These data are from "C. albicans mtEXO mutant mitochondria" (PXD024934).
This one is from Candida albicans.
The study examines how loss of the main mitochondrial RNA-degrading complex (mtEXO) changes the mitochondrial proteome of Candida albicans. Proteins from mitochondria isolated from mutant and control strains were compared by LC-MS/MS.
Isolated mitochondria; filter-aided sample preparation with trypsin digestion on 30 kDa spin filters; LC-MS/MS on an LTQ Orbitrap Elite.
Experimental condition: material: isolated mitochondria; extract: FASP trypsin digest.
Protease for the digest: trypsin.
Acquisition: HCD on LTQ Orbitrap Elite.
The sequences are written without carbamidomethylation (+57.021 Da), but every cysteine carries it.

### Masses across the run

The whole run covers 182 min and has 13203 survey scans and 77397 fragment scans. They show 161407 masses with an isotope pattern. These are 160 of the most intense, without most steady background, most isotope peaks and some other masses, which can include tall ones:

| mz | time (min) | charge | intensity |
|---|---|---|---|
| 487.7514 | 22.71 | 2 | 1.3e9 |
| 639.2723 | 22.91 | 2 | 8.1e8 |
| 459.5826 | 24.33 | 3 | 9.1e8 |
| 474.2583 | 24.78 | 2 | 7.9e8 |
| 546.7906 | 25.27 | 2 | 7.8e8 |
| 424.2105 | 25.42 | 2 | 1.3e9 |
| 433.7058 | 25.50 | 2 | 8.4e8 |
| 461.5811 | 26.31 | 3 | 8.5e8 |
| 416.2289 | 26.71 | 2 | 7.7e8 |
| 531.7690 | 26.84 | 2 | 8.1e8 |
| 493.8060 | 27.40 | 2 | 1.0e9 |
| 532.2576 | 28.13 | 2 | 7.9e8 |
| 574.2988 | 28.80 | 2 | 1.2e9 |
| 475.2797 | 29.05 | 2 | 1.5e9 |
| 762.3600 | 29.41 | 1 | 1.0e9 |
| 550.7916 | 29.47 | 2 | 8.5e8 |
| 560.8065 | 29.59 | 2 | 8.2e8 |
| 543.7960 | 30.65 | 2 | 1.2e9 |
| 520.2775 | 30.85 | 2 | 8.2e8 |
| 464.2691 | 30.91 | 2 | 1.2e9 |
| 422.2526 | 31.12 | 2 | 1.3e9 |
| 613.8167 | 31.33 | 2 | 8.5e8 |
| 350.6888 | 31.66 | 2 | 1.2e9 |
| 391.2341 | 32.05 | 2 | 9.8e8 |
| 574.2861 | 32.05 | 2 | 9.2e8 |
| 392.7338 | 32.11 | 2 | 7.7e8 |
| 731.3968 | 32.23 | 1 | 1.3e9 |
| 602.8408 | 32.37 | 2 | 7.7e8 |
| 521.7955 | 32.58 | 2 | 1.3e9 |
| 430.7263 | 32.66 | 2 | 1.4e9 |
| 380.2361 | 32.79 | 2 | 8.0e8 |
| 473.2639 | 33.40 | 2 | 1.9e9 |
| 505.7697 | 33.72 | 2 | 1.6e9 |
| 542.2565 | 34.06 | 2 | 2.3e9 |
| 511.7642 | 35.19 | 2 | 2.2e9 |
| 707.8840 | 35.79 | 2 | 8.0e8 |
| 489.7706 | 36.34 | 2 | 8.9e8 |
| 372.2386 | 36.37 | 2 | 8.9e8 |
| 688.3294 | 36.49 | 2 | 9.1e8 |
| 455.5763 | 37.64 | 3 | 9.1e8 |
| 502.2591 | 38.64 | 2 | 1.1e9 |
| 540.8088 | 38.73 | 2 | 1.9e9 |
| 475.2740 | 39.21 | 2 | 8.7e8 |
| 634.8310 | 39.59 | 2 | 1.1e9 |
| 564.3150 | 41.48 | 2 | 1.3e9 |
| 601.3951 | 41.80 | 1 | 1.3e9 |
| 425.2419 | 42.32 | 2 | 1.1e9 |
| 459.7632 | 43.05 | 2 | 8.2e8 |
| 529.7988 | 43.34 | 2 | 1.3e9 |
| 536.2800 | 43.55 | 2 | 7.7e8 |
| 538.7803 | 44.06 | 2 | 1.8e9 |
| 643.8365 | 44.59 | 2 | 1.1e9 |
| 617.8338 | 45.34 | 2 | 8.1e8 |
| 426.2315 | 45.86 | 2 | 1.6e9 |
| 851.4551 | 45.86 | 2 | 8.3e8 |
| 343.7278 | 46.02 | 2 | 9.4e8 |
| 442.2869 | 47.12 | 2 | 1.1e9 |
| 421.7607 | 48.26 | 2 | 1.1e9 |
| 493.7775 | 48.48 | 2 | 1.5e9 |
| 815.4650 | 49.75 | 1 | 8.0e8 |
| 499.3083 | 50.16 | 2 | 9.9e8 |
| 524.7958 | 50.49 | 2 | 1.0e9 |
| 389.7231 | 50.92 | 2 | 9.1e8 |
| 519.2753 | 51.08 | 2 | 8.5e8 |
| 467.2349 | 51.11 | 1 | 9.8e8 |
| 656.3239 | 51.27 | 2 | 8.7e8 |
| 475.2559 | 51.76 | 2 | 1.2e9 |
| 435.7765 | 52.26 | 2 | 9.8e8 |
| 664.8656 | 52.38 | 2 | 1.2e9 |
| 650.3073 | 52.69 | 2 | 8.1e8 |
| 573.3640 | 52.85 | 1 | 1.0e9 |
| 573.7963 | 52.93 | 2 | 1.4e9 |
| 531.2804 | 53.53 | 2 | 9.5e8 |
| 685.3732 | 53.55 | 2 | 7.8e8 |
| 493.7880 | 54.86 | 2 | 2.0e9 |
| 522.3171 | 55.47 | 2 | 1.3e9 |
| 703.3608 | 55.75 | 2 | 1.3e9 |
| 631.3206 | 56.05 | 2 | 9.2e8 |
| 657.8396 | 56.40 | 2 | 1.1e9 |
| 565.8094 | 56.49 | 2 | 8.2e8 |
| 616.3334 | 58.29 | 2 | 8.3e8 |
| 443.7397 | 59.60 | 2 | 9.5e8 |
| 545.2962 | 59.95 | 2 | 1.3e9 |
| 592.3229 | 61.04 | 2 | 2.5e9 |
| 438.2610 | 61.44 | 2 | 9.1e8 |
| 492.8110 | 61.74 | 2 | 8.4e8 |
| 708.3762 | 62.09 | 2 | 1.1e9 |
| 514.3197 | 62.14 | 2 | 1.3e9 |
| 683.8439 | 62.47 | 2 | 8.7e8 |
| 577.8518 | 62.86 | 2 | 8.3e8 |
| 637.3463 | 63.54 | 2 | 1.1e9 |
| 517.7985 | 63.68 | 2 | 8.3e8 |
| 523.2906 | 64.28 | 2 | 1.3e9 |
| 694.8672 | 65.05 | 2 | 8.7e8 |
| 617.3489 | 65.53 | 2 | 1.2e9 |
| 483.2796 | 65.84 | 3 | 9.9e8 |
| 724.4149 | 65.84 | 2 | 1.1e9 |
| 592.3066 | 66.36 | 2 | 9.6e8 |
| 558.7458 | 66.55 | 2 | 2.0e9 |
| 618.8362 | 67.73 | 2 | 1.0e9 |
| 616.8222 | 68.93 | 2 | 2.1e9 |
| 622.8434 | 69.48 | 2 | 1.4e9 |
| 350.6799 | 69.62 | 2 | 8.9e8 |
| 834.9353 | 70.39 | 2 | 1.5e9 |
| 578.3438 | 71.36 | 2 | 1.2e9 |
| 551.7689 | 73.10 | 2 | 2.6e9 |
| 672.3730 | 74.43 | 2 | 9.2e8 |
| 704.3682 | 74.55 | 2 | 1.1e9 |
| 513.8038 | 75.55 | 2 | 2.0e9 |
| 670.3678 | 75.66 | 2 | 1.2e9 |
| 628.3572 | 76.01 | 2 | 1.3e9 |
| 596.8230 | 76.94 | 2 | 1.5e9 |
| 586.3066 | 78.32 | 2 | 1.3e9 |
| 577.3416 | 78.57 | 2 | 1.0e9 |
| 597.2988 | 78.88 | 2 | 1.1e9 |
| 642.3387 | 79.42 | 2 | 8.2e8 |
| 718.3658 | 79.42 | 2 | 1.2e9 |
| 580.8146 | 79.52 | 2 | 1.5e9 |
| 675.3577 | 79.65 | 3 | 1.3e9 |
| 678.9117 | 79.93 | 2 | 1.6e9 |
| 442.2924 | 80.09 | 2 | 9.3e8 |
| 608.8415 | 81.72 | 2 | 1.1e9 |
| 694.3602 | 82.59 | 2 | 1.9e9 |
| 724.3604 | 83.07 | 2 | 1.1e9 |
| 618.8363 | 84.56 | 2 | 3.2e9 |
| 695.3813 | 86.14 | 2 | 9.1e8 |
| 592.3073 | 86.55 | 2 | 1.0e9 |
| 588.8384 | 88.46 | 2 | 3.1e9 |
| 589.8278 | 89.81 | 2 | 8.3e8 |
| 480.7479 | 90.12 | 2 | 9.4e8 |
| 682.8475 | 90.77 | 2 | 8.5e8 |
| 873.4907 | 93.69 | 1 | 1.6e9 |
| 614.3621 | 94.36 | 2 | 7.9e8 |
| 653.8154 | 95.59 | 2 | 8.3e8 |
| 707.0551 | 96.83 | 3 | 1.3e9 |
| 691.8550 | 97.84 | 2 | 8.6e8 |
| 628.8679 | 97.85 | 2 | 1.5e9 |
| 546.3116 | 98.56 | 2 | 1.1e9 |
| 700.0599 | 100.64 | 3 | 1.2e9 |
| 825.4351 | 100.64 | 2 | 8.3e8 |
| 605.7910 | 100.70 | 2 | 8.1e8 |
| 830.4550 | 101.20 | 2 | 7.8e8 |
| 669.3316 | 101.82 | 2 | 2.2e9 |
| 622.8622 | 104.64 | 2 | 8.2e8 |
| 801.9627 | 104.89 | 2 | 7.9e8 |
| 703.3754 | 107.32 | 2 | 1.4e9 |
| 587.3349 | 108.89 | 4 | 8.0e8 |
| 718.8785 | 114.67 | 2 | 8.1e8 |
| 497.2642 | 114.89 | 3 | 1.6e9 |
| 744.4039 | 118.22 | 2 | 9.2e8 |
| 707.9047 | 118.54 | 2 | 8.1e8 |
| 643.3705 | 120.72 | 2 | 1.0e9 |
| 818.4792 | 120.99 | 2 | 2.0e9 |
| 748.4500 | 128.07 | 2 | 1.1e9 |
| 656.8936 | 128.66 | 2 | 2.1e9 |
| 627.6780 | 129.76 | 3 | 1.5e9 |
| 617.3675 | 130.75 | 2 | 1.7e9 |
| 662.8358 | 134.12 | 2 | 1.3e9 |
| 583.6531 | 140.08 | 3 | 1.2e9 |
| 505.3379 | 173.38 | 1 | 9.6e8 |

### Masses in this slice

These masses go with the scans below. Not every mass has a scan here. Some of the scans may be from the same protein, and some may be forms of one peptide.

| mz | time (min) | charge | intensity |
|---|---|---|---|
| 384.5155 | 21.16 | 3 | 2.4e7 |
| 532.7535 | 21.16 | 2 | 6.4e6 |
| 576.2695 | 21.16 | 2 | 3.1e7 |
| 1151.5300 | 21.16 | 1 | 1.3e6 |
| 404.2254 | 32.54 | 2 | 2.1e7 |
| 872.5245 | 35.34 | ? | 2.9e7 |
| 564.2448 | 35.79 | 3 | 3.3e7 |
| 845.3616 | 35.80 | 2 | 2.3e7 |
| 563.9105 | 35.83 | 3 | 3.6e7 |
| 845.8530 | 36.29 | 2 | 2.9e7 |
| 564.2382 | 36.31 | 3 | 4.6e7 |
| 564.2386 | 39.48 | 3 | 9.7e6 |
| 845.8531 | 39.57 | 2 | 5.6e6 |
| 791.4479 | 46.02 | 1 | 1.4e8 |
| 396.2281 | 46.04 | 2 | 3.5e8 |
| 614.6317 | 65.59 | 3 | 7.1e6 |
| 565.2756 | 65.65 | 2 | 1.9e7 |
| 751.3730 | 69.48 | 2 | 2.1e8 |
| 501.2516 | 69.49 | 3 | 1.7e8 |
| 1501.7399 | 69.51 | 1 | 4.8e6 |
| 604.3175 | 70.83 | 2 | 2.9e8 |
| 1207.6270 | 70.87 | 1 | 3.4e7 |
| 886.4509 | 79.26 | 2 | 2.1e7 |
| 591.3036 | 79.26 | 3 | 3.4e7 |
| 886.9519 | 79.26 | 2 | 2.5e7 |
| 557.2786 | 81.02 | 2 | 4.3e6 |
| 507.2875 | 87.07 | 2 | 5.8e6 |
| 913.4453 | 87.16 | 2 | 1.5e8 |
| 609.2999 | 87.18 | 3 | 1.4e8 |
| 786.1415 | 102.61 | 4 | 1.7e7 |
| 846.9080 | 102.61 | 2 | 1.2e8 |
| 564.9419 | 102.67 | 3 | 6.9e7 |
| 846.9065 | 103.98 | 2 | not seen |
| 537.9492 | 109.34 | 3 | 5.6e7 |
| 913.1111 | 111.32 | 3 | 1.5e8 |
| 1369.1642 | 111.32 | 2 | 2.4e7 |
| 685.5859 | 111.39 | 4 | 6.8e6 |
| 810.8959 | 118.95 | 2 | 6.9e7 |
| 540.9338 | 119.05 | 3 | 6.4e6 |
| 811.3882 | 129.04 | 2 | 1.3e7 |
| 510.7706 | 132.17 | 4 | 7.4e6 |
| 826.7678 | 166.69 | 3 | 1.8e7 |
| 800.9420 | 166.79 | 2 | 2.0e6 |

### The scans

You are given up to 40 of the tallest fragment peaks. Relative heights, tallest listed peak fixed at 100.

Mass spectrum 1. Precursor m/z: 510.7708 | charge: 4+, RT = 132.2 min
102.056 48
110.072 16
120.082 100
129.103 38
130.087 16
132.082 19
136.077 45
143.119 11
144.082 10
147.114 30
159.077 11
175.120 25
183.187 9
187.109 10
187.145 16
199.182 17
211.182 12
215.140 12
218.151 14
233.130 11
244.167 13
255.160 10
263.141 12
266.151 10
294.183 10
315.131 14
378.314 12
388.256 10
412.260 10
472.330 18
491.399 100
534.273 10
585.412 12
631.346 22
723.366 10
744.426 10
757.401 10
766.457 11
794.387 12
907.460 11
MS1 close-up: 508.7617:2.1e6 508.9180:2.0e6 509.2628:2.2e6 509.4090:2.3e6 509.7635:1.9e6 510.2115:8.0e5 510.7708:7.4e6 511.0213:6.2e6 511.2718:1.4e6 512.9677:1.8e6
Ranking:
1. IEHTIETTLEELDQAVAK - 90%
From: Acyl-coenzyme A oxidase (POX1-3, Q5AJD9)
Explained peaks:
102.056 imm(E)
110.072 imm(H)
129.103 y1-H2O
130.087 y1-NH3
147.114 y1
215.140 a2
218.151 y2
388.256 y4
631.346 y6
723.366 b6
744.426 y7
907.460 b8-H2O

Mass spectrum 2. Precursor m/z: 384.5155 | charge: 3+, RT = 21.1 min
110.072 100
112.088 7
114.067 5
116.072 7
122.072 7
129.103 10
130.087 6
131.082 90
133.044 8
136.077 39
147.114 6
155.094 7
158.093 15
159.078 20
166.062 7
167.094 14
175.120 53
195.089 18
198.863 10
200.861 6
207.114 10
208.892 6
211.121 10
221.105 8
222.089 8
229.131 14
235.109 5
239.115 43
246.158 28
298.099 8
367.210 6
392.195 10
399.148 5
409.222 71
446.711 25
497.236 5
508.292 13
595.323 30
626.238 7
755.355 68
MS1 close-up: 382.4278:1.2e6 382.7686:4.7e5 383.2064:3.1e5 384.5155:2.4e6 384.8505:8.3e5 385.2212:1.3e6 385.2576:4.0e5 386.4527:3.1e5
Ranking:
1. SATHCSVYAR - 99%
From: Acyl-coenzyme A oxidase (POX1-3, Q5AJD9)
Explained peaks:
110.072 imm(H)
112.088 imm(R-NH3)
131.082 a2
133.044 imm(C(cam))
136.077 imm(Y)
158.093 y1-NH3
159.078 b2
175.120 y1
207.114 int(YA-CO)
211.121 int(TH-CO)
221.105 int(TH-H2O)
229.131 y2-NH3
235.109 int(YA)
239.115 int(TH)
246.158 y2
298.099 int(HC)
392.195 y3-NH3
399.148 int(THC)
409.222 y3
446.711 y7++
497.236 y8++
508.292 y4
595.323 y5
626.238 b6-H2O
755.355 y6

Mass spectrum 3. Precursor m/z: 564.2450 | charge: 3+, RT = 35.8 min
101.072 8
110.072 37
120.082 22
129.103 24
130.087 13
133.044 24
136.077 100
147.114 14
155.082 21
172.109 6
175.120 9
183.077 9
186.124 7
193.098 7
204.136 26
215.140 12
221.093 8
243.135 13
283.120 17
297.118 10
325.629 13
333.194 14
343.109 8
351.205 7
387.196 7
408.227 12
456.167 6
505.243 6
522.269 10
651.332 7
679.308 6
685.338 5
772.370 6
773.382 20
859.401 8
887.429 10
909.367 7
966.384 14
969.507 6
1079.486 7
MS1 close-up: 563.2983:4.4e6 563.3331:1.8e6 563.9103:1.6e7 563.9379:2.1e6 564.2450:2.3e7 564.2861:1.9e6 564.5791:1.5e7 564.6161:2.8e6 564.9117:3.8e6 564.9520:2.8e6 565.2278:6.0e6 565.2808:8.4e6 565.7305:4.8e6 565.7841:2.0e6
Ranking:
1. QACGGHGYSSYNGFGK picked at isotope +1 - 99%
From: Acyl-coenzyme A oxidase (POX1-3, Q5AJD9)
Explained peaks:
101.072 a1
110.072 imm(H)
120.082 imm(F)
129.103 y1-H2O
130.087 y1-NH3
133.044 imm(C(cam))
136.077 imm(Y)
147.114 y1
172.109 a2
183.077 b2-NH3
186.124 y2-H2O
193.098 int(GY-CO)
204.136 y2
221.093 int(GY)
297.118 b6-H2O++
325.629 b7-H2O++
333.194 y3-H2O
343.109 b3-NH3
351.205 y3
408.227 y4
456.167 b5-H2O
505.243 y5-NH3
522.269 y5
685.338 y6
772.370 y7
859.401 y8
1079.486 y10

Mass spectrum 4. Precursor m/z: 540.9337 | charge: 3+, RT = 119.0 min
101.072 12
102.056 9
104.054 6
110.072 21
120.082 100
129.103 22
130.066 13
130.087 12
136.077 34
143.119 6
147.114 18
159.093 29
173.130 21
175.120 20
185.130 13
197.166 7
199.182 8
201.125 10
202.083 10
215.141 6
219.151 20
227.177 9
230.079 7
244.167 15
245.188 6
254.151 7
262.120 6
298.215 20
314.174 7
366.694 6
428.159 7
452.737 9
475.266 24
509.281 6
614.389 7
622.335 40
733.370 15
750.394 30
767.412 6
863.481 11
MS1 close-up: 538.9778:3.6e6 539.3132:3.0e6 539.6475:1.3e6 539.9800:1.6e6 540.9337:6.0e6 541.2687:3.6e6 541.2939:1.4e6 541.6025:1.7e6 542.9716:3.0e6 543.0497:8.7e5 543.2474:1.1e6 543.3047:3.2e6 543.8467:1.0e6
Ranking:
1. DGIDNGWIQFSNVR - 90%
From: Acyl-coenzyme A oxidase (POX1-3, Q5AJD9)
Explained peaks:
101.072 imm(Q)
120.082 imm(F)
159.093 imm(W)
175.120 y1
202.083 int(SN)
230.079 int(DN)
366.694 y6-H2O++
475.266 y4
622.335 y5
733.370 y6-NH3
750.394 y6
863.481 y7

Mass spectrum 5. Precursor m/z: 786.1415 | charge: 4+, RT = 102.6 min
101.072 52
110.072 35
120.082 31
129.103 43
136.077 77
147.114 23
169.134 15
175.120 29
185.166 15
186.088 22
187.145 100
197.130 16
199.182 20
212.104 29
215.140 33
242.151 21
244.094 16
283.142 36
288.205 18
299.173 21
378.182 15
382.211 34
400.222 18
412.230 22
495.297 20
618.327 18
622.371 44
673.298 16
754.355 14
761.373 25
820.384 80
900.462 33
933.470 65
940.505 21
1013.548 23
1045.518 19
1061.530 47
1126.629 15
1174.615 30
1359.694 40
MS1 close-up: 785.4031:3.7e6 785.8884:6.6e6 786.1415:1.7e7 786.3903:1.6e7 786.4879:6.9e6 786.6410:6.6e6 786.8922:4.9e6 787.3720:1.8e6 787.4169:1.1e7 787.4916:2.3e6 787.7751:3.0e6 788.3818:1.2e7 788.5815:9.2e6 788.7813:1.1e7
Ranking:
1. QFKGDNVDQNDPNALETQLIDYPLHQK picked at isotope +1 - 80%
From: Acyl-coenzyme A oxidase (POX1-3, Q5AJD9), if the peptide is right
Explained peaks:
101.072 a1
110.072 imm(H)
120.082 imm(F)
129.103 y1-H2O
136.077 imm(Y)
147.114 y1
283.142 int(PNA)
299.173 int(NAL)
412.230 y3
622.371 y5
673.298 b6-NH3
900.462 y7
940.505 y16++
1013.548 y8
1126.629 y9

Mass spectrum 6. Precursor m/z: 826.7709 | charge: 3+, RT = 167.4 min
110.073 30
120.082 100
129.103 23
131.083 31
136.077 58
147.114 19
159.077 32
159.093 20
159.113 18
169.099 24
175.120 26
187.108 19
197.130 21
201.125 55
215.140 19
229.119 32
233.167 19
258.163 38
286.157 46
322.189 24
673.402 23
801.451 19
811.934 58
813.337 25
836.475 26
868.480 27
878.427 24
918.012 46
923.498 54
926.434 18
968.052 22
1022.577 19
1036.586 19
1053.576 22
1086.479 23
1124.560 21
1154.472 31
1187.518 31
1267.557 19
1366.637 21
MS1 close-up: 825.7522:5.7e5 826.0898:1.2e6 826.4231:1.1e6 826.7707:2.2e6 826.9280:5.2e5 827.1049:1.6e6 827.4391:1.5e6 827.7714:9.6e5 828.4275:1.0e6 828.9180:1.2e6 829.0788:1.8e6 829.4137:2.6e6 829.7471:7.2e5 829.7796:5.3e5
Ranking:
1. VSADGDVVLPPLEQLSYSALLGGR with a sodium ion in place of a proton (+21.982 Da); the site is not settled - 40%
From: Acyl-coenzyme A oxidase (POX1-3, Q5AJD9), if the peptide is right
Explained peaks:
136.077 imm(Y)
159.113 a2
169.099 b2-H2O
175.120 y1
187.108 b2
673.402 y7
811.934 y15++
836.475 y8
868.480 y16++
918.012 y17++
923.498 y9
1036.586 y10
1053.576 y20++

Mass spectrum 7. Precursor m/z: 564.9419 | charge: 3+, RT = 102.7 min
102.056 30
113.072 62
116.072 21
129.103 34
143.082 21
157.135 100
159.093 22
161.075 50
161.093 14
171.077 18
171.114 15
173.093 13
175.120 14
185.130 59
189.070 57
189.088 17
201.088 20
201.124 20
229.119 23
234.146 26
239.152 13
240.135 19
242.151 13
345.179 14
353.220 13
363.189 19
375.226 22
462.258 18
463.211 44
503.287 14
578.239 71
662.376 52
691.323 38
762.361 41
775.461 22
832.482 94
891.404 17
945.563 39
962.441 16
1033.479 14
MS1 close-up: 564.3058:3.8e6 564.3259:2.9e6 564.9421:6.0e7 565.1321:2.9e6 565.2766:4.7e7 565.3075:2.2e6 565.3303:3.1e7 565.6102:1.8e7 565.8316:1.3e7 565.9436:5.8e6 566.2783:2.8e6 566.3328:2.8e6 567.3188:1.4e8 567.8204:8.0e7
Ranking:
1. STATWLAAEAIDQCR - 99%
From: Acyl-coenzyme A oxidase (POX1-3, Q5AJD9)
Explained peaks:
102.056 imm(E)
159.093 imm(W)
161.093 a2
171.077 b2-H2O
175.120 y1
189.088 b2
463.211 y3
578.239 y4
691.323 y5
762.361 y6
891.404 y7
962.441 y8
1033.479 y9

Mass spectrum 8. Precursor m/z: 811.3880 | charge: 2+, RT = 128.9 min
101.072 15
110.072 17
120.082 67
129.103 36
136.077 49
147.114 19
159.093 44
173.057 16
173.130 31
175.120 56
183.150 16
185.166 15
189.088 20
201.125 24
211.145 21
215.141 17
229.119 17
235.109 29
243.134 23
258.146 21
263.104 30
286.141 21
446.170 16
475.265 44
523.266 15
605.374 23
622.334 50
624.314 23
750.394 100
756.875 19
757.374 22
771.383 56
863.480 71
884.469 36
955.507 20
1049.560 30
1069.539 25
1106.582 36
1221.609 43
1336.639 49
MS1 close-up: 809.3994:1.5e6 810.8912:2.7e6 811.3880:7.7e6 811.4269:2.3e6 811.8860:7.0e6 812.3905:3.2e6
Compared with scan 4, the neutral mass is about 0.98 Da heavier. The peaks in common include scan 4's y1, y4, y5, y6 and y7.
Ranking:
1. DGIDN(+0.98)GWIQFSNVR - 99%
From: Acyl-coenzyme A oxidase (POX1-3, Q5AJD9)
Explained peaks:
101.072 imm(Q)
120.082 imm(F)
159.093 imm(W)
173.057 b2
175.120 y1
201.125 int(ID-CO)
229.119 int(ID)
235.109 int(FS)
258.146 a3
286.141 b3
475.265 y4
622.334 y5
750.394 y6
863.480 y7
1049.560 y8
1106.582 y9
1221.609 y10
1336.639 y11

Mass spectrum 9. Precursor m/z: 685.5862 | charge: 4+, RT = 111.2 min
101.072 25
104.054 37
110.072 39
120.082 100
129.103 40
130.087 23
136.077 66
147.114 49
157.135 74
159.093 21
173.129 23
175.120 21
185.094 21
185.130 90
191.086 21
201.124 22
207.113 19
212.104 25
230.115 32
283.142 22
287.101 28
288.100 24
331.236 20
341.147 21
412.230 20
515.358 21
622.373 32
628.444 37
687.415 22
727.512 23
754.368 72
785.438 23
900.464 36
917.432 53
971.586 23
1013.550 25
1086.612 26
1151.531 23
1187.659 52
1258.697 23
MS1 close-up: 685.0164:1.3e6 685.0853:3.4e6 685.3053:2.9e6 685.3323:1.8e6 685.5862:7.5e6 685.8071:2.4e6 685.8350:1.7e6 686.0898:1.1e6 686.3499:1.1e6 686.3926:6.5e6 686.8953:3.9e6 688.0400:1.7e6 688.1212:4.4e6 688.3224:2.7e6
Ranking:
1. GDNVDQNDPNALETQLIDYPLHQK picked at isotope +2 - 80%
From: Acyl-coenzyme A oxidase (POX1-3, Q5AJD9), if the peptide is right
Explained peaks:
101.072 imm(Q)
110.072 imm(H)
129.103 y1-H2O
130.087 y1-NH3
136.077 imm(Y)
147.114 y1
283.142 int(PNA)
287.101 b3
412.230 y3
622.373 y5
785.438 y6
900.464 y7
1013.550 y8

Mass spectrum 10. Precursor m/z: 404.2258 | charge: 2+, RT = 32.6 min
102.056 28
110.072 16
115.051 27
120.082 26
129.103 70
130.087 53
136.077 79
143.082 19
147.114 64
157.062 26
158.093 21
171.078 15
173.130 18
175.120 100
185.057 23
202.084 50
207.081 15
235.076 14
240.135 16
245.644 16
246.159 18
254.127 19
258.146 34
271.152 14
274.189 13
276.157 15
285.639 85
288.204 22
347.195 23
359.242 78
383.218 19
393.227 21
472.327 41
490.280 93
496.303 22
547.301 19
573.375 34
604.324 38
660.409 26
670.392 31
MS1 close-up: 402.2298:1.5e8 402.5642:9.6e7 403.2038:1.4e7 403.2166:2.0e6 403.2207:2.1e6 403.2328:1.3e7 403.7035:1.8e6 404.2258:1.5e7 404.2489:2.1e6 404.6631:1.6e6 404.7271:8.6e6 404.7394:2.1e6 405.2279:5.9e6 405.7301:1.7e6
Ranking:
1. M(+15.99)STIALR - 99%
From: Acyl-coenzyme A oxidase (POX1-3, Q5AJD9)
Explained peaks:
158.093 y1-NH3
171.078 b2-CH4SO
175.120 y1
207.081 a2
235.076 b2
288.204 y2
359.242 y3
472.327 y4
573.375 y5
660.409 y6

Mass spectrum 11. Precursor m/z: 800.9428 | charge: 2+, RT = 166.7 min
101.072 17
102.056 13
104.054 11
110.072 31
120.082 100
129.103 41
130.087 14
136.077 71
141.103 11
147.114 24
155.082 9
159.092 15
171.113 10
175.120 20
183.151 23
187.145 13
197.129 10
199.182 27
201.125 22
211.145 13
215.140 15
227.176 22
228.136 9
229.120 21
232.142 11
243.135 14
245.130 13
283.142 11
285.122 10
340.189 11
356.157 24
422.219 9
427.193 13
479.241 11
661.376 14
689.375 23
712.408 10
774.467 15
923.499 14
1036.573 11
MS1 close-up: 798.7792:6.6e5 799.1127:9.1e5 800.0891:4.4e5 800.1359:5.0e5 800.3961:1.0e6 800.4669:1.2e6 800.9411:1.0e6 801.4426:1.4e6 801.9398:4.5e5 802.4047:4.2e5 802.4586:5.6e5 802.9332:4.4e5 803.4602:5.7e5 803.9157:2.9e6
Ranking:
1. PPLEQLSYSALLGGR - 55%
From: Acyl-coenzyme A oxidase (POX1-3, Q5AJD9), if the peptide is right
Explained peaks:
101.072 imm(Q)
102.056 imm(E)
136.077 imm(Y)
175.120 y1
232.142 y2
923.499 y9
1036.573 y10

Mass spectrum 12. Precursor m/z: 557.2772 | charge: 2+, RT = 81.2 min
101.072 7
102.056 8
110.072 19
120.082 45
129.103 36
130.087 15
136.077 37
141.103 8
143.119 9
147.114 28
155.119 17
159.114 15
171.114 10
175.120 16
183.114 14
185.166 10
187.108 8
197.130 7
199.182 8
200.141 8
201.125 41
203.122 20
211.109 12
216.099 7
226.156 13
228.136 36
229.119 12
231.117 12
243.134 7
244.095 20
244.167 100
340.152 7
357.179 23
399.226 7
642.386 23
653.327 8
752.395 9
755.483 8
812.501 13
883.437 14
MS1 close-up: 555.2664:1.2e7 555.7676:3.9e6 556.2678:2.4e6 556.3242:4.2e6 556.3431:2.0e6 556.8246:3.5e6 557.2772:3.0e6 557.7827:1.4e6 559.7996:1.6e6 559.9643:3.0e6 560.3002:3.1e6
Ranking:
1. VMMVLDSYR - 99%
From: Acyl-coenzyme A oxidase (POX1-3, Q5AJD9)
Explained peaks:
136.077 imm(Y)
175.120 y1
203.122 a2
231.117 b2
653.327 y5
752.395 y6
883.437 y7

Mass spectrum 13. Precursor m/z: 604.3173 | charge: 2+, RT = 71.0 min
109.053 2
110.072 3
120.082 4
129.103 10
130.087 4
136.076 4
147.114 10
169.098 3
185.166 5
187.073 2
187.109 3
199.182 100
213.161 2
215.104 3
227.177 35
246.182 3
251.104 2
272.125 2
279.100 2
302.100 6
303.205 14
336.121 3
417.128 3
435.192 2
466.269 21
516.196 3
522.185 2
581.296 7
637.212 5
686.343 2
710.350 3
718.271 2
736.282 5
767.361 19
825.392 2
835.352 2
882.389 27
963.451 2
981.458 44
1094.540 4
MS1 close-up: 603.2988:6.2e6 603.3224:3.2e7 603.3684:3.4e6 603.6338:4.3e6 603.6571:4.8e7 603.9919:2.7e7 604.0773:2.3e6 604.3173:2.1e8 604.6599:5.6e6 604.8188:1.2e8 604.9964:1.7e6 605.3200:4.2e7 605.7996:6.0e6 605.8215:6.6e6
Ranking:
1. LIVDGEDYGVK - 99%
From: Acyl-coenzyme A oxidase (POX1-3, Q5AJD9)
Explained peaks:
129.103 y1-H2O
130.087 y1-NH3
136.076 imm(Y)
147.114 y1
185.166 int(IV-CO)
187.073 int(GE)
187.109 int(VD-CO)
199.182 a2
213.161 int(IV)
215.104 int(VD)
227.177 b2
246.182 y2
251.104 int(DY-CO)
272.125 int(VDG)
279.100 int(DY)
302.100 int(DGE)
303.205 y3
336.121 int(DYG)
417.128 int(DGED)
435.192 int(DYGV)
466.269 y4
581.296 y5
767.361 y7
882.389 y8
963.451 y9-H2O
981.458 y9
1094.540 y10

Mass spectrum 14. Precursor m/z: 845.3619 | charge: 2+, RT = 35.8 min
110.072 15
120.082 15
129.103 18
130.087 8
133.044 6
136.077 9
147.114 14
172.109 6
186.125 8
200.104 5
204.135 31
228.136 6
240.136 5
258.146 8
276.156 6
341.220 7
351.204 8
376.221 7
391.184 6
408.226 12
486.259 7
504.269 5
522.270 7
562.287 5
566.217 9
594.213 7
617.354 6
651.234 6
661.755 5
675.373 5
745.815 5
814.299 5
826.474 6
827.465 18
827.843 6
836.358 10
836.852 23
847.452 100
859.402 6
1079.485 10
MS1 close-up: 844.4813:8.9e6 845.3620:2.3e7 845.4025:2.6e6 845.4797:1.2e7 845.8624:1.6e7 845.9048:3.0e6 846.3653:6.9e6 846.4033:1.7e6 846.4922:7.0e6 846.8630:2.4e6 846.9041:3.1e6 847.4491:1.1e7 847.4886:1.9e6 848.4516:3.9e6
Ranking:
1. QACGGHGYSSYNGFGK - 99%
From: Acyl-coenzyme A oxidase (POX1-3, Q5AJD9)
Explained peaks:
110.072 imm(H)
120.082 imm(F)
129.103 y1-H2O
130.087 y1-NH3
133.044 imm(C(cam))
136.077 imm(Y)
147.114 y1
172.109 a2
186.125 y2-H2O
200.104 b2
204.135 y2
351.204 y3
408.226 y4
522.270 y5
594.213 b6-NH3
651.234 b7-NH3
661.755 b13-NH3++
745.815 y14++
814.299 b8-NH3
836.358 precursor-H2O++
836.852 precursor-NH3++
859.402 y8
1079.485 y10

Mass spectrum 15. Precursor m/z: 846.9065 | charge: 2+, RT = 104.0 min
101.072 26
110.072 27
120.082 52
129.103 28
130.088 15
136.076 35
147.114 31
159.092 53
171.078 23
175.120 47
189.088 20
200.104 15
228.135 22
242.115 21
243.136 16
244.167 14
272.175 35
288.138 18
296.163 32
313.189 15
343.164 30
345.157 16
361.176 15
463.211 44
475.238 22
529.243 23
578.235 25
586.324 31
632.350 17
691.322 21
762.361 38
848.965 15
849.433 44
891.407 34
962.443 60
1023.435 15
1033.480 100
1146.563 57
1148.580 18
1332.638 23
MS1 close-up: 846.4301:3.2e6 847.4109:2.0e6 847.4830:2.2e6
The same neutral mass as scan 7, at another charge. Shared peaks include scan 7's y1, y3, y4, y5, y6, y7, y8 and y9.
Ranking:
1. STATWLAAEAIDQCR - 99%
From: Acyl-coenzyme A oxidase (POX1-3, Q5AJD9)
Explained peaks:
101.072 imm(Q)
159.092 imm(W)
171.078 b2-H2O
175.120 y1
189.088 b2
242.115 b3-H2O
288.138 int(TW)
343.164 b4-H2O
361.176 b4
463.211 y3
529.243 b5-H2O
578.235 y4
691.322 y5
762.361 y6
891.407 y7
962.443 y8
1033.480 y9
1146.563 y10
1332.638 y11

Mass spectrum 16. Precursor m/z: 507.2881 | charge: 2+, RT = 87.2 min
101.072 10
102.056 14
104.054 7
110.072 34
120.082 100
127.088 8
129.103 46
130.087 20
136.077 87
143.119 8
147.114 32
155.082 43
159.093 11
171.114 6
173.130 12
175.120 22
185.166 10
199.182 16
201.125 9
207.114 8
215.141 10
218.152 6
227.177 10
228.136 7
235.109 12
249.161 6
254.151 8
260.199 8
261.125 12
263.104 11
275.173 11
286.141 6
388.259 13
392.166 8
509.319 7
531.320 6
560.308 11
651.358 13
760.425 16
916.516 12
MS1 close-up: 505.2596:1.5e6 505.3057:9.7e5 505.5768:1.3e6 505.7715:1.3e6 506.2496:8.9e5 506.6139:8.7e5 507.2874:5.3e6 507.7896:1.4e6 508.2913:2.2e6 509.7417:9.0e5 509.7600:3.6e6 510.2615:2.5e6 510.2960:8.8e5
Ranking:
1. PGVTVGDIGAK - 99%
From: Acyl-coenzyme A oxidase (POX1-3, Q5AJD9)
Explained peaks:
127.088 a2
129.103 y1-H2O
130.087 y1-NH3
147.114 y1
155.082 b2
201.125 y2-NH3
218.152 y2
254.151 b3
275.173 y3
286.141 int(GDI)
388.259 y4
560.308 y6
760.425 y8
916.516 y10

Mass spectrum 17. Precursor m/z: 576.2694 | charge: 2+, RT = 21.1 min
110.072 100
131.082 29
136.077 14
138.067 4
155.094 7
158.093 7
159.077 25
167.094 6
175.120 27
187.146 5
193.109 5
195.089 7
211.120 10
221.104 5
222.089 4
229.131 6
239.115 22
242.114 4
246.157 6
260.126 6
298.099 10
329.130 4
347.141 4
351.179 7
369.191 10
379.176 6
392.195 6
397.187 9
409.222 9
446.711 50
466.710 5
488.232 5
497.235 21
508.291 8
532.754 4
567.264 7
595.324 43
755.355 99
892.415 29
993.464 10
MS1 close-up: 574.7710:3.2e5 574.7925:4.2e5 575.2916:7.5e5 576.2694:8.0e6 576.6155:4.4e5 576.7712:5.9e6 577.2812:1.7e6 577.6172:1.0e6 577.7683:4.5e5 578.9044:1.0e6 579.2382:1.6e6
The same neutral mass as scan 2, in a different charge state and at about the same time. Shared peaks include scan 2's y1, y2, y3, y4, y5, y6, y7++ and y8++.
Ranking:
1. SATHCSVYAR - 99%
From: Acyl-coenzyme A oxidase (POX1-3, Q5AJD9)
Explained peaks:
110.072 imm(H)
131.082 a2
136.077 imm(Y)
158.093 y1-NH3
159.077 b2
175.120 y1
211.120 int(TH-CO)
221.104 int(TH-H2O)
229.131 y2-NH3
239.115 int(TH)
242.114 b3-H2O
246.157 y2
260.126 b3
298.099 int(HC)
329.130 int(CSV-H2O)
347.141 int(CSV)
369.191 a4
379.176 b4-H2O
392.195 y3-NH3
397.187 b4
409.222 y3
446.711 y7++
488.232 y8-H2O++
497.235 y8++
508.291 y4
532.754 y9++
567.264 precursor-H2O++
595.324 y5
755.355 y6
892.415 y7
993.464 y8

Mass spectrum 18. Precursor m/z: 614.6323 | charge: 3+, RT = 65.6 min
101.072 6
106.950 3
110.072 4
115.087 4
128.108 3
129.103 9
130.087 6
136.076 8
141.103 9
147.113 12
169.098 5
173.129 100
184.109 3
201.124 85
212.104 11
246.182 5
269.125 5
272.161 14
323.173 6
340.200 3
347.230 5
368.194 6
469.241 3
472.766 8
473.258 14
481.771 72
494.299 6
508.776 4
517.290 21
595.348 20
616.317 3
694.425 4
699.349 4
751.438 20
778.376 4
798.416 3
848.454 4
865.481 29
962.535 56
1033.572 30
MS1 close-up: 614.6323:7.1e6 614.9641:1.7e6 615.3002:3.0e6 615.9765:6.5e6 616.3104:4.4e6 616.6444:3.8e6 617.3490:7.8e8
Ranking:
1. DSNHDLM(+15.99)PGVTVGDIGAK - 60%
From: Acyl-coenzyme A oxidase (POX1-3, Q5AJD9), if the peptide is right
Explained peaks:
110.072 imm(H)
129.103 y1-H2O
130.087 y1-NH3
147.113 y1
201.124 y2-NH3

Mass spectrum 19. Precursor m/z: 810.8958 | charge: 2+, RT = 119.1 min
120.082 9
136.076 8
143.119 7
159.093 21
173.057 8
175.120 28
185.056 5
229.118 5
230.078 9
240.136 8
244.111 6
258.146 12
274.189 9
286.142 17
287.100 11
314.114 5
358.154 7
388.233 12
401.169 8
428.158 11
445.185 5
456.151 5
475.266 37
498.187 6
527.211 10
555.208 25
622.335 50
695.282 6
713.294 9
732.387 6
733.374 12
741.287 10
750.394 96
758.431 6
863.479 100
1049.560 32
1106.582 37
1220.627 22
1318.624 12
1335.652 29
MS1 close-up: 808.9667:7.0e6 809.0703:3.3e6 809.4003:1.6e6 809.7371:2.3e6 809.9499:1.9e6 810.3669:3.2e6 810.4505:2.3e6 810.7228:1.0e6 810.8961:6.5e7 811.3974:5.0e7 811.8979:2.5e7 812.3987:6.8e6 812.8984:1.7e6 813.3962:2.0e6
The same neutral mass as scan 4, at another charge and at about the same time. The peaks in common include that scan's y1, y4, y5, y6 and y7.
Ranking:
1. DGIDNGWIQFSNVR - 99%
From: Acyl-coenzyme A oxidase (POX1-3, Q5AJD9)
Explained peaks:
120.082 imm(F)
159.093 imm(W)
173.057 b2
175.120 y1
229.118 int(ID)
230.078 int(DN)
244.111 int(GW)
258.146 a3
274.189 y2
286.142 b3
287.100 int(DNG)
358.154 int(NGW)
388.233 y3
401.169 b4
475.266 y4
498.187 b5-NH3
555.208 b6-NH3
622.335 y5
732.387 y6-H2O
733.374 y6-NH3
741.287 b7-NH3
750.394 y6
863.479 y7
1049.560 y8
1106.582 y9
1220.627 y10
1318.624 y11-NH3
1335.652 y11

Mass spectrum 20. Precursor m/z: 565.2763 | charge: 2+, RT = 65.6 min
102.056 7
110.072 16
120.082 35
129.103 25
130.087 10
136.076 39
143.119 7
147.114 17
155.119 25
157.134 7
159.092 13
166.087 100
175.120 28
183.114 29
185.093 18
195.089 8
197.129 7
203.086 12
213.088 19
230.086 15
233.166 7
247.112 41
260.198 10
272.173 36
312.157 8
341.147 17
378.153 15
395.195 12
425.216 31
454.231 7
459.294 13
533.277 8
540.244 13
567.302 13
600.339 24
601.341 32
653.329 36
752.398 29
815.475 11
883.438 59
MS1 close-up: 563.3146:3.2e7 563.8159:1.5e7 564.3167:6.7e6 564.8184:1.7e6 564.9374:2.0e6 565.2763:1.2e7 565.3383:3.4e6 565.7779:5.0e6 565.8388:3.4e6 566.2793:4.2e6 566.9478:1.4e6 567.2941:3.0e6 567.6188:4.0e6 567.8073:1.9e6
Against scan 12, this peptide measures about 16.00 Da heavier. The peaks in common include scan 12's y1, y5, y6 and y7. Moved by the same mass: scan 12's b2 to 247.112.
Ranking:
1. VM(+15.99)MVLDSYR - 99%
From: Acyl-coenzyme A oxidase (POX1-3, Q5AJD9)
Explained peaks:
136.076 imm(Y)
175.120 y1
183.114 b2-CH4SO
247.112 b2
378.153 b3
425.216 y3
533.277 precursor-CH4SO++
540.244 y4
653.329 y5
752.398 y6
883.438 y7

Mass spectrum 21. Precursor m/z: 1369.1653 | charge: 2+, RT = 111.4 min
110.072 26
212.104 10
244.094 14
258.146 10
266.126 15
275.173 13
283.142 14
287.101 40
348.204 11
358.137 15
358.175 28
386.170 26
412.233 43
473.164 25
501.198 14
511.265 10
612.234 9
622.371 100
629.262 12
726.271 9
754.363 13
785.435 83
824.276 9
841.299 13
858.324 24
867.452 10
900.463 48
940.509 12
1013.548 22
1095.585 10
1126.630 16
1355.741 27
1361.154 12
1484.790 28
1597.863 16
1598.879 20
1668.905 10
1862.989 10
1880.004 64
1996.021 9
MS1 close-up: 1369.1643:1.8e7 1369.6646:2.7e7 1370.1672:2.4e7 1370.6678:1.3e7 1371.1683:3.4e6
Ranking:
1. GDNVDQNDPNALETQLIDYPLHQK - 99%
From: Acyl-coenzyme A oxidase (POX1-3, Q5AJD9)
Explained peaks:
110.072 imm(H)
212.104 int(PN)
244.094 int(DQ)
258.146 y2-NH3
266.126 int(HQ)
275.173 y2
283.142 int(PNA)
287.101 b3
348.204 int(PLH)
358.137 int(DQN)
358.175 a4
386.170 b4
412.233 y3
473.164 int(DQND)
501.198 b5
612.234 b6-NH3
622.371 y5
629.262 b6
726.271 b7-NH3
785.435 y6
841.299 b8-NH3
858.324 b8
900.463 y7
940.509 y16++
1013.548 y8
1126.630 y9
1355.741 y11
1484.790 y12
1597.863 y13
1598.879 y13 iso1
1668.905 y14
1862.989 y16-NH3
1880.004 y16

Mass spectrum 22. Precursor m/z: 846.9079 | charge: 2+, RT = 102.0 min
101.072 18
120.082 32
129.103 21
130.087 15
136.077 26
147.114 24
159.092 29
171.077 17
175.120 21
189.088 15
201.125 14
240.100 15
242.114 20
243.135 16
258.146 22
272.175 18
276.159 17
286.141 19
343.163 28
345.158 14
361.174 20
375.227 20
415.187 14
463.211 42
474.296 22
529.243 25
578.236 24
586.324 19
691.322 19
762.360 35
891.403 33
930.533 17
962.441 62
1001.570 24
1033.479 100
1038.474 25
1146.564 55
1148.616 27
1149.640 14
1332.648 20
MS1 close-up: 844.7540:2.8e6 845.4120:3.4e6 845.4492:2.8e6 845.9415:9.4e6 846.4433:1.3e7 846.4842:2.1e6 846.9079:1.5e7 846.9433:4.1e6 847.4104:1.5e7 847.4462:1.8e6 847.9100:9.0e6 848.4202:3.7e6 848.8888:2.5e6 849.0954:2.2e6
The same neutral mass as scan 7, at another charge. Recurring here: scan 7's y1, y3, y4, y5, y6, y7, y8 and y9.
Ranking:
1. STATWLAAEAIDQCR - 99%
From: Acyl-coenzyme A oxidase (POX1-3, Q5AJD9)
Explained peaks:
101.072 imm(Q)
159.092 imm(W)
171.077 b2-H2O
175.120 y1
189.088 b2
242.114 b3-H2O
343.163 b4-H2O
361.174 b4
463.211 y3
529.243 b5-H2O
578.236 y4
691.322 y5
762.360 y6
891.403 y7
962.441 y8
1033.479 y9
1146.564 y10
1332.648 y11
Further peaks fit a co-eluting peptide: GDLEQFATQNIVVEK (2+, m/z 845.94): y1 147.114, y2 276.159, b3 286.141, y3 375.227, b4 415.187, y4 474.296, y8 930.533, y9 1001.570

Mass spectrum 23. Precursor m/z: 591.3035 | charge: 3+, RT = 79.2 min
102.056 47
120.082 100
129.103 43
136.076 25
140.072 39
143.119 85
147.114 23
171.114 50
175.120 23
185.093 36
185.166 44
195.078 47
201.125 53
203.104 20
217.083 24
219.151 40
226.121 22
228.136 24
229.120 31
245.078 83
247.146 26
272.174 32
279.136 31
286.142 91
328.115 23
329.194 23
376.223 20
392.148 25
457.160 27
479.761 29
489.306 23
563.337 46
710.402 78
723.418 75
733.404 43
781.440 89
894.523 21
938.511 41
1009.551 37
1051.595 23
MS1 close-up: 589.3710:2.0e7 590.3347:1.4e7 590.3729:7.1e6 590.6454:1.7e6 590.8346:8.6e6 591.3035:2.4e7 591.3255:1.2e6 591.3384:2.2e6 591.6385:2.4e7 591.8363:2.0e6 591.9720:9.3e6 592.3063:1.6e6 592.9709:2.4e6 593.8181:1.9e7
Ranking:
1. ETDEFVINTPHIGATK - 90%
From: Acyl-coenzyme A oxidase (POX1-3, Q5AJD9)
Explained peaks:
102.056 a1
120.082 imm(F)
129.103 y1-H2O
147.114 y1
203.104 a2
328.115 b3-H2O
376.223 y4
392.148 int(DEF)
457.160 b4-H2O
489.306 y5
723.418 y7
938.511 y9
1051.595 y10

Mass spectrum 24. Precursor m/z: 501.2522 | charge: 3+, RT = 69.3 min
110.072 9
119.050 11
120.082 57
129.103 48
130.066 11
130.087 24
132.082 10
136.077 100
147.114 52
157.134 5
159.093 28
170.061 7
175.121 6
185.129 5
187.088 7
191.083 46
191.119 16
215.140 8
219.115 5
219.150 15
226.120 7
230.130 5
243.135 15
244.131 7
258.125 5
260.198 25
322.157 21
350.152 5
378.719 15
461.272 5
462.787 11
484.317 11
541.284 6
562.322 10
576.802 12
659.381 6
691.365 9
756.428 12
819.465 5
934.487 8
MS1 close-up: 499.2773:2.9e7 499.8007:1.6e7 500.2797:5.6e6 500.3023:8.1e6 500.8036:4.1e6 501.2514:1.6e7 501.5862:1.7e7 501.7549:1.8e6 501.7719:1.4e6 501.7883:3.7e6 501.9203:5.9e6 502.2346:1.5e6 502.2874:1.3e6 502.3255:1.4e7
Ranking:
1. YWAFDKETSNIK - 99%
From: Acyl-coenzyme A oxidase (POX1-3, Q5AJD9)
Explained peaks:
120.082 imm(F)
129.103 y1-H2O
130.087 y1-NH3
136.077 imm(Y)
147.114 y1
159.093 imm(W)
191.119 int(AF-CO)
219.115 int(AF)
230.130 int(WA-CO)
244.131 int(DK)
258.125 int(WA)
260.198 y2
322.157 a2
350.152 b2
461.272 y4
541.284 y9++
562.322 y5
576.802 y10++
691.365 y6
819.465 y7
934.487 y8

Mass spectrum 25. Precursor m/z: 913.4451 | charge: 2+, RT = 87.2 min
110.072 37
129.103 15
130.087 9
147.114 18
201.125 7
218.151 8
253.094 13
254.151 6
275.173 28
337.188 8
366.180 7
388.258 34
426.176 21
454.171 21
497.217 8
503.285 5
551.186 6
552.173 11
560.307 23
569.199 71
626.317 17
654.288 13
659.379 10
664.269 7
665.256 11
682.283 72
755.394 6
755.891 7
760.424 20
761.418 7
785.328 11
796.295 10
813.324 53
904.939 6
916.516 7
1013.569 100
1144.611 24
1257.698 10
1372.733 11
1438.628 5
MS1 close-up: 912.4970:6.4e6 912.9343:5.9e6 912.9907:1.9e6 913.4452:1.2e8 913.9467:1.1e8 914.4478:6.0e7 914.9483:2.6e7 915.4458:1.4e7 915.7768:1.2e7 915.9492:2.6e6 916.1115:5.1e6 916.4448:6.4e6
Compared with scan 16, the neutral mass is about 812.31 Da heavier. Recurring here: scan 16's y1, y2, y3, y4, y6, y8 and y10.
Ranking:
1. DSNHDLMPGVTVGDIGAK - 99%
From: Acyl-coenzyme A oxidase (POX1-3, Q5AJD9)
Explained peaks:
110.072 imm(H)
129.103 y1-H2O
130.087 y1-NH3
147.114 y1
201.125 y2-NH3
218.151 y2
253.094 int(HD)
254.151 int(PGV)
275.173 y3
366.180 int(HDL)
388.258 y4
426.176 a4
454.171 b4
503.285 y5
551.186 b5-H2O
552.173 b5-NH3
560.307 y6
569.199 b5
654.288 a6
659.379 y7
664.269 b6-H2O
665.256 b6-NH3
682.283 b6
755.394 y15++
755.891 y15++ iso1
760.424 y8
785.328 a7
796.295 b7-NH3
813.324 b7
904.939 precursor-NH3++
916.516 y10
1013.569 y11
1144.611 y12
1257.698 y13
1372.733 y14
1438.628 b14

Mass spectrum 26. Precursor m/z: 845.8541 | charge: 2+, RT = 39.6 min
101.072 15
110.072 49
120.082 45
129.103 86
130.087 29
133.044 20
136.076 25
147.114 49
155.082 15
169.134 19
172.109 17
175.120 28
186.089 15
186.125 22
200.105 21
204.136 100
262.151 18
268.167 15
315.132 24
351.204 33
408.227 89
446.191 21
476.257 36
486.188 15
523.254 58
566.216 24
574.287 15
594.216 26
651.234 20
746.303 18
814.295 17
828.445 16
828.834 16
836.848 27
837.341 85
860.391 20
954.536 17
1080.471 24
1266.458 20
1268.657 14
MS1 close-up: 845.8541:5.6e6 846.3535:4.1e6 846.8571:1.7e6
Against scan 14, this peptide measures about 0.98 Da heavier. The peaks in common include scan 14's b2, y1, y2, y3 and y4. Shifted by that mass, divided by the ion's charge: scan 14's y5 to 523.254, y8 to 860.391, y10 to 1080.471, y14++ to 746.303.
Ranking:
1. QACGGHGYSSYN(+0.98)GFGK - 99%
From: Acyl-coenzyme A oxidase (POX1-3, Q5AJD9)
Explained peaks:
101.072 a1
110.072 imm(H)
120.082 imm(F)
129.103 y1-H2O
130.087 y1-NH3
133.044 imm(C(cam))
136.076 imm(Y)
147.114 y1
172.109 a2
186.125 y2-H2O
200.105 b2
204.136 y2
351.204 y3
408.227 y4
523.254 y5
594.216 b6-NH3
651.234 b7-NH3
746.303 y14++
814.295 b8-NH3
836.848 precursor-H2O++
837.341 precursor-NH3++
860.391 y8
1080.471 y10
1266.458 b12-NH3

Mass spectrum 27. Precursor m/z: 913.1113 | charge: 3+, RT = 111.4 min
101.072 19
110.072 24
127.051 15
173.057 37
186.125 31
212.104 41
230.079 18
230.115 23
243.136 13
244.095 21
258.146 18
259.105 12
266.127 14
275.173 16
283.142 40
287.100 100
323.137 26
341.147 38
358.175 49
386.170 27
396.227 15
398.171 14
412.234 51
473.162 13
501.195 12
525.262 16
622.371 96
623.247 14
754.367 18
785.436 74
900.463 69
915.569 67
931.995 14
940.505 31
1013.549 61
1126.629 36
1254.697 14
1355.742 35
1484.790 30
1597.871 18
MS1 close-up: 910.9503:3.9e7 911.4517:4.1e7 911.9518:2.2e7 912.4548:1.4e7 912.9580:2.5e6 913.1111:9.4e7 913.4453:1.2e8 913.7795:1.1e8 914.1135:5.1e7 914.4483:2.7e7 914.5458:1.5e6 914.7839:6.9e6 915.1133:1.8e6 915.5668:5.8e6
Same neutral mass as scan 21, at another charge and at about the same time. The peaks in common include that scan's y6, y7, y8, y9, y11, y12, y13 and y16++.
Ranking:
1. GDNVDQNDPNALETQLIDYPLHQK - 99%
From: Acyl-coenzyme A oxidase (POX1-3, Q5AJD9)
Explained peaks:
101.072 imm(Q)
110.072 imm(H)
173.057 b2
212.104 int(PN)
230.079 int(DN)
230.115 int(TQ)
243.136 int(LE)
244.095 int(DQ)
258.146 y2-NH3
259.105 a3
266.127 int(HQ)
275.173 y2
283.142 int(PNA)
287.100 b3
358.175 a4
386.170 b4
396.227 int(PNAL)
398.171 int(DPNA)
412.234 y3
501.195 b5
622.371 y5
785.436 y6
900.463 y7
931.995 y16-NH3++
940.505 y16++
1013.549 y8
1126.629 y9
1254.697 y10
1355.742 y11
1484.790 y12
1597.871 y13

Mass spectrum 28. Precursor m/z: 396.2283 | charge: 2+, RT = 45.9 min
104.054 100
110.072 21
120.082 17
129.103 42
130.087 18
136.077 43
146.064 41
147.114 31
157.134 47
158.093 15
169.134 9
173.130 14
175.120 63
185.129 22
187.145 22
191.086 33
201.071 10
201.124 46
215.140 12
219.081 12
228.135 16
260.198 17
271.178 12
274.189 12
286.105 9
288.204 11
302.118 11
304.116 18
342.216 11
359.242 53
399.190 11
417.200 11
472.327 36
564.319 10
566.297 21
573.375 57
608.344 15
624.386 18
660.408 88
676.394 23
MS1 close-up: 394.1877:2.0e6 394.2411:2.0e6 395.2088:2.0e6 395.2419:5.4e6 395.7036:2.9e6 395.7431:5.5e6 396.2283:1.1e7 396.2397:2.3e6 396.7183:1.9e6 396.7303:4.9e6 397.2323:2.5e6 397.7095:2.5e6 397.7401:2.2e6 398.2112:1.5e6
Relative to scan 10, this peptide measures about 16.00 Da lighter. Recurring here: that scan's y1, y2, y3, y4, y5 and y6. Moved by the same mass: that scan's b2 to 219.081.
Ranking:
1. MSTIALR - 99%
From: Acyl-coenzyme A oxidase (POX1-3, Q5AJD9)
Explained peaks:
104.054 imm(M)
157.134 int(IA-CO)
158.093 y1-NH3
175.120 y1
185.129 int(IA)
187.145 int(TI-CO)
191.086 a2
201.071 b2-H2O
215.140 int(TI)
219.081 b2
271.178 y2-NH3
288.204 y2
302.118 b3-H2O
342.216 y3-NH3
359.242 y3
472.327 y4
573.375 y5
660.408 y6

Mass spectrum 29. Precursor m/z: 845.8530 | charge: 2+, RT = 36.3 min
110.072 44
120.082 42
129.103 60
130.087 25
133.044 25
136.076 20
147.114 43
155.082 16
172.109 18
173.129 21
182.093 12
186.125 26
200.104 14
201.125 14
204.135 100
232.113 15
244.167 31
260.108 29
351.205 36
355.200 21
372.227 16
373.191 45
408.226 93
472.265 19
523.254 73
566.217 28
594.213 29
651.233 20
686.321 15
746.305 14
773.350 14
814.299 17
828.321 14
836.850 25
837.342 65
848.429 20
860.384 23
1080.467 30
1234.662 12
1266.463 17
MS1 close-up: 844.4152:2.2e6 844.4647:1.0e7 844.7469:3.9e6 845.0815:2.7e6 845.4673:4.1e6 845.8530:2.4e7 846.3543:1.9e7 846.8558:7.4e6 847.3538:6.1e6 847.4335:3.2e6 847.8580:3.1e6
Same precursor as scan 26, but 3 min earlier. Shared peaks include scan 26's y1, y2, y3, y4, y5, y8, y10 and y14++.
Ranking:
1. QACGGHGYSSYN(+0.98)GFGK - 99%
From: Acyl-coenzyme A oxidase (POX1-3, Q5AJD9)
Explained peaks:
110.072 imm(H)
120.082 imm(F)
129.103 y1-H2O
130.087 y1-NH3
133.044 imm(C(cam))
136.076 imm(Y)
147.114 y1
172.109 a2
182.093 b2-H2O
186.125 y2-H2O
200.104 b2
204.135 y2
351.205 y3
408.226 y4
523.254 y5
594.213 b6-NH3
651.233 b7-NH3
686.321 y6
746.305 y14++
773.350 y7
814.299 b8-NH3
836.850 precursor-H2O++
837.342 precursor-NH3++
860.384 y8
1080.467 y10
1266.463 b12-NH3

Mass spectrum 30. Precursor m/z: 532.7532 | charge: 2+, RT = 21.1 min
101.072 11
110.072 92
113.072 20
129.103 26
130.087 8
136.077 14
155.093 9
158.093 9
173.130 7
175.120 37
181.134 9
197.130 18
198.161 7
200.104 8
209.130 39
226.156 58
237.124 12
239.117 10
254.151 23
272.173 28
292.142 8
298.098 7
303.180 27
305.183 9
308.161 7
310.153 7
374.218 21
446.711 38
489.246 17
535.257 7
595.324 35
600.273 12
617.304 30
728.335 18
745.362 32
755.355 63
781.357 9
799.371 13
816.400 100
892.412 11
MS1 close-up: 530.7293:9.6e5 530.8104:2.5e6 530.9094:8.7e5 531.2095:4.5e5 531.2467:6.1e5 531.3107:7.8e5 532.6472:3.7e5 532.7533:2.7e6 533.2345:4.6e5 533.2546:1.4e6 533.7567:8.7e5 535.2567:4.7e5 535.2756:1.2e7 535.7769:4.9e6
Relative to scan 17, this peptide measures about 87.03 Da lighter. The two peak together, so the shorter may have broken off the longer in the ion source. Shared peaks include that scan's y1, y5, y6, y7 and y7++. Moved by the same mass: that scan's b4 to 310.153 (b3 here).
Ranking:
1. ATHCSVYAR - 99%
From: Acyl-coenzyme A oxidase (POX1-3, Q5AJD9)
Explained peaks:
110.072 imm(H)
136.077 imm(Y)
158.093 y1-NH3
175.120 y1
292.142 b3-H2O
310.153 b3
446.711 y7++
595.324 y5
755.355 y6
892.412 y7

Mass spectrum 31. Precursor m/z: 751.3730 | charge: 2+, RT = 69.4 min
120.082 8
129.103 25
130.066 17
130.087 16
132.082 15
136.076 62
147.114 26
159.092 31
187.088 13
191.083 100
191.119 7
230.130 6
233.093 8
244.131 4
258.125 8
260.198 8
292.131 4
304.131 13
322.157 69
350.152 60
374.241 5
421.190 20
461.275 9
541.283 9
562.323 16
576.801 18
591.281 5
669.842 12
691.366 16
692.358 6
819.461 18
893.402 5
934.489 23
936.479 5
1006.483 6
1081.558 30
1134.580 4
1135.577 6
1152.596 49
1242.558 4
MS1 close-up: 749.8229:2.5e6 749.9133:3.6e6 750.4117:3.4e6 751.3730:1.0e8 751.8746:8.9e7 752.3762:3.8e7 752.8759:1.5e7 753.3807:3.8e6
The same neutral mass as scan 24, in a different charge state and at about the same time. Recurring here: that scan's y2, y4, y5, y6, y7, y8, y9++ and y10++.
Ranking:
1. YWAFDKETSNIK - 99%
From: Acyl-coenzyme A oxidase (POX1-3, Q5AJD9)
Explained peaks:
120.082 imm(F)
129.103 y1-H2O
130.087 y1-NH3
136.076 imm(Y)
147.114 y1
159.092 imm(W)
230.130 int(WA-CO)
244.131 int(DK)
258.125 int(WA)
260.198 y2
322.157 a2
350.152 b2
374.241 y3
421.190 b3
461.275 y4
541.283 y9++
562.323 y5
576.801 y10++
669.842 y11++
691.366 y6
819.461 y7
934.489 y8
1081.558 y9
1134.580 y10-H2O
1135.577 y10-NH3
1152.596 y10
1242.558 b10

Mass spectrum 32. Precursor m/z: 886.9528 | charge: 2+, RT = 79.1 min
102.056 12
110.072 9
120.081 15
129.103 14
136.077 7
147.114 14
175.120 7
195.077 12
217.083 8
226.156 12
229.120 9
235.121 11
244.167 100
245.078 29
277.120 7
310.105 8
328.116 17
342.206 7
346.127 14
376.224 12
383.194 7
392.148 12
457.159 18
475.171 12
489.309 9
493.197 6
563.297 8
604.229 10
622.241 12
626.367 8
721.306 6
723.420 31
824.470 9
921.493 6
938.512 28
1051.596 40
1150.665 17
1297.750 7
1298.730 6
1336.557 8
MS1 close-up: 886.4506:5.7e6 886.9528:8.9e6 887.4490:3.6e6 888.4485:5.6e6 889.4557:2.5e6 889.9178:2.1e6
Ranking:
1. ETDEFVINTPHIGATK picked at isotope +1 - 99%
From: Acyl-coenzyme A oxidase (POX1-3, Q5AJD9)
Explained peaks:
102.056 a1
110.072 imm(H)
120.081 imm(F)
129.103 y1-H2O
147.114 y1
217.083 int(TD)
235.121 int(PH)
245.078 int(DE)
277.120 int(EF)
328.116 b3-H2O
346.127 b3
376.224 y4
392.148 int(DEF)
457.159 b4-H2O
475.171 b4
489.309 y5
493.197 int(TDEF)
604.229 b5-H2O
622.241 b5
626.367 y6
721.306 b6
723.420 y7
824.470 y8
921.493 y9-NH3
938.512 y9
1051.596 y10
1150.665 y11

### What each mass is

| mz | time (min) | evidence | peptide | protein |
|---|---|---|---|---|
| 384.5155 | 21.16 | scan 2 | SATHCSVYAR | POX1-3 |
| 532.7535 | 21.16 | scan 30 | ATHCSVYAR | POX1-3 |
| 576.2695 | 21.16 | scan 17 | SATHCSVYAR | POX1-3 |
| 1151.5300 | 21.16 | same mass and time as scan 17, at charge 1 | SATHCSVYAR | POX1-3 |
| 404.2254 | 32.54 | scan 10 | M(+15.99)STIALR | POX1-3 |
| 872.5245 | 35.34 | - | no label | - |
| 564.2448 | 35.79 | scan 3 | QACGGHGYSSYNGFGK picked at isotope +1 | POX1-3 |
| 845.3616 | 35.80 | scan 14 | QACGGHGYSSYNGFGK | POX1-3 |
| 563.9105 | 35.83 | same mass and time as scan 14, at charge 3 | QACGGHGYSSYNGFGK | POX1-3 |
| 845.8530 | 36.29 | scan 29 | QACGGHGYSSYN(+0.98)GFGK | POX1-3 |
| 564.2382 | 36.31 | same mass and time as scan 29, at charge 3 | QACGGHGYSSYN(+0.98)GFGK | POX1-3 |
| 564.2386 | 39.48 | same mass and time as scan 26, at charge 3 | QACGGHGYSSYN(+0.98)GFGK | POX1-3 |
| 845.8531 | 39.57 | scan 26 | QACGGHGYSSYN(+0.98)GFGK | POX1-3 |
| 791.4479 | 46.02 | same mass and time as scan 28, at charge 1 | MSTIALR | POX1-3 |
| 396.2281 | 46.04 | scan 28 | MSTIALR | POX1-3 |
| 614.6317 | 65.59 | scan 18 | DSNHDLM(+15.99)PGVTVGDIGAK (uncertain) | POX1-3, if the peptide is right |
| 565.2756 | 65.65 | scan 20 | VM(+15.99)MVLDSYR | POX1-3 |
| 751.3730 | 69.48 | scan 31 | YWAFDKETSNIK | POX1-3 |
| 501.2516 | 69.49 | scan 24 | YWAFDKETSNIK | POX1-3 |
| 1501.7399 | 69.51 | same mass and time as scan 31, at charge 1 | YWAFDKETSNIK | POX1-3 |
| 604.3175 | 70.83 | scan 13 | LIVDGEDYGVK | POX1-3 |
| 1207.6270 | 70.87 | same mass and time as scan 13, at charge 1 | LIVDGEDYGVK | POX1-3 |
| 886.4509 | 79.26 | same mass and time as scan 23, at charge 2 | ETDEFVINTPHIGATK | POX1-3 |
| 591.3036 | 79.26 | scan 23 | ETDEFVINTPHIGATK | POX1-3 |
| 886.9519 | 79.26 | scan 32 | ETDEFVINTPHIGATK picked at isotope +1 | POX1-3 |
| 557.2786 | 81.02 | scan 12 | VMMVLDSYR | POX1-3 |
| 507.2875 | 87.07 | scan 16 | PGVTVGDIGAK | POX1-3 |
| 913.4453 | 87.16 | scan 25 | DSNHDLMPGVTVGDIGAK | POX1-3 |
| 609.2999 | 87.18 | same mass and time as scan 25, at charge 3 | DSNHDLMPGVTVGDIGAK | POX1-3 |
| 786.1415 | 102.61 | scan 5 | QFKGDNVDQNDPNALETQLIDYPLHQK picked at isotope +1 (uncertain) | POX1-3, if the peptide is right |
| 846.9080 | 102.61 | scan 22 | STATWLAAEAIDQCR | POX1-3 |
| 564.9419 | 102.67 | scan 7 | STATWLAAEAIDQCR | POX1-3 |
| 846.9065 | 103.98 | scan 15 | STATWLAAEAIDQCR | POX1-3 |
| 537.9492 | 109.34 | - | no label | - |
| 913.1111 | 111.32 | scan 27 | GDNVDQNDPNALETQLIDYPLHQK | POX1-3 |
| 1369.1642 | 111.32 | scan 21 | GDNVDQNDPNALETQLIDYPLHQK | POX1-3 |
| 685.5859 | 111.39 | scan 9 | GDNVDQNDPNALETQLIDYPLHQK picked at isotope +2 (uncertain) | POX1-3, if the peptide is right |
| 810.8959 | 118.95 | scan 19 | DGIDNGWIQFSNVR | POX1-3 |
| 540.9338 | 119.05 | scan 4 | DGIDNGWIQFSNVR | POX1-3 |
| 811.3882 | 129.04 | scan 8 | DGIDN(+0.98)GWIQFSNVR | POX1-3 |
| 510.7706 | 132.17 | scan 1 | IEHTIETTLEELDQAVAK | POX1-3 |
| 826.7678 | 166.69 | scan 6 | VSADGDVVLPPLEQLSYSALLGGR, carrying a sodium ion in place of a proton (+21.982 Da) at an undetermined site (only a guess) | POX1-3, if the peptide is right |
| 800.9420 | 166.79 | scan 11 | PPLEQLSYSALLGGR (uncertain) | POX1-3, if the peptide is right |

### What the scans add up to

- Scans 1, 2, 3, 4, 7, 8, 10, 12, 13, 14, 15, 16, 17, 19, 20, 21, 22, 23, 24, 25, 26, 27, 28, 29, 30, 31 and 32: 14 peptides of Acyl-coenzyme A oxidase (POX1-3, Q5AJD9). These scans cover residues 138-149, 178-193, 202-222, 230-247, 251-264, 301-309, 314-320, 330-353, 372-389 and 414-444 of its 709 residues. Scans 5, 6, 9, 11 and 18 may belong here too.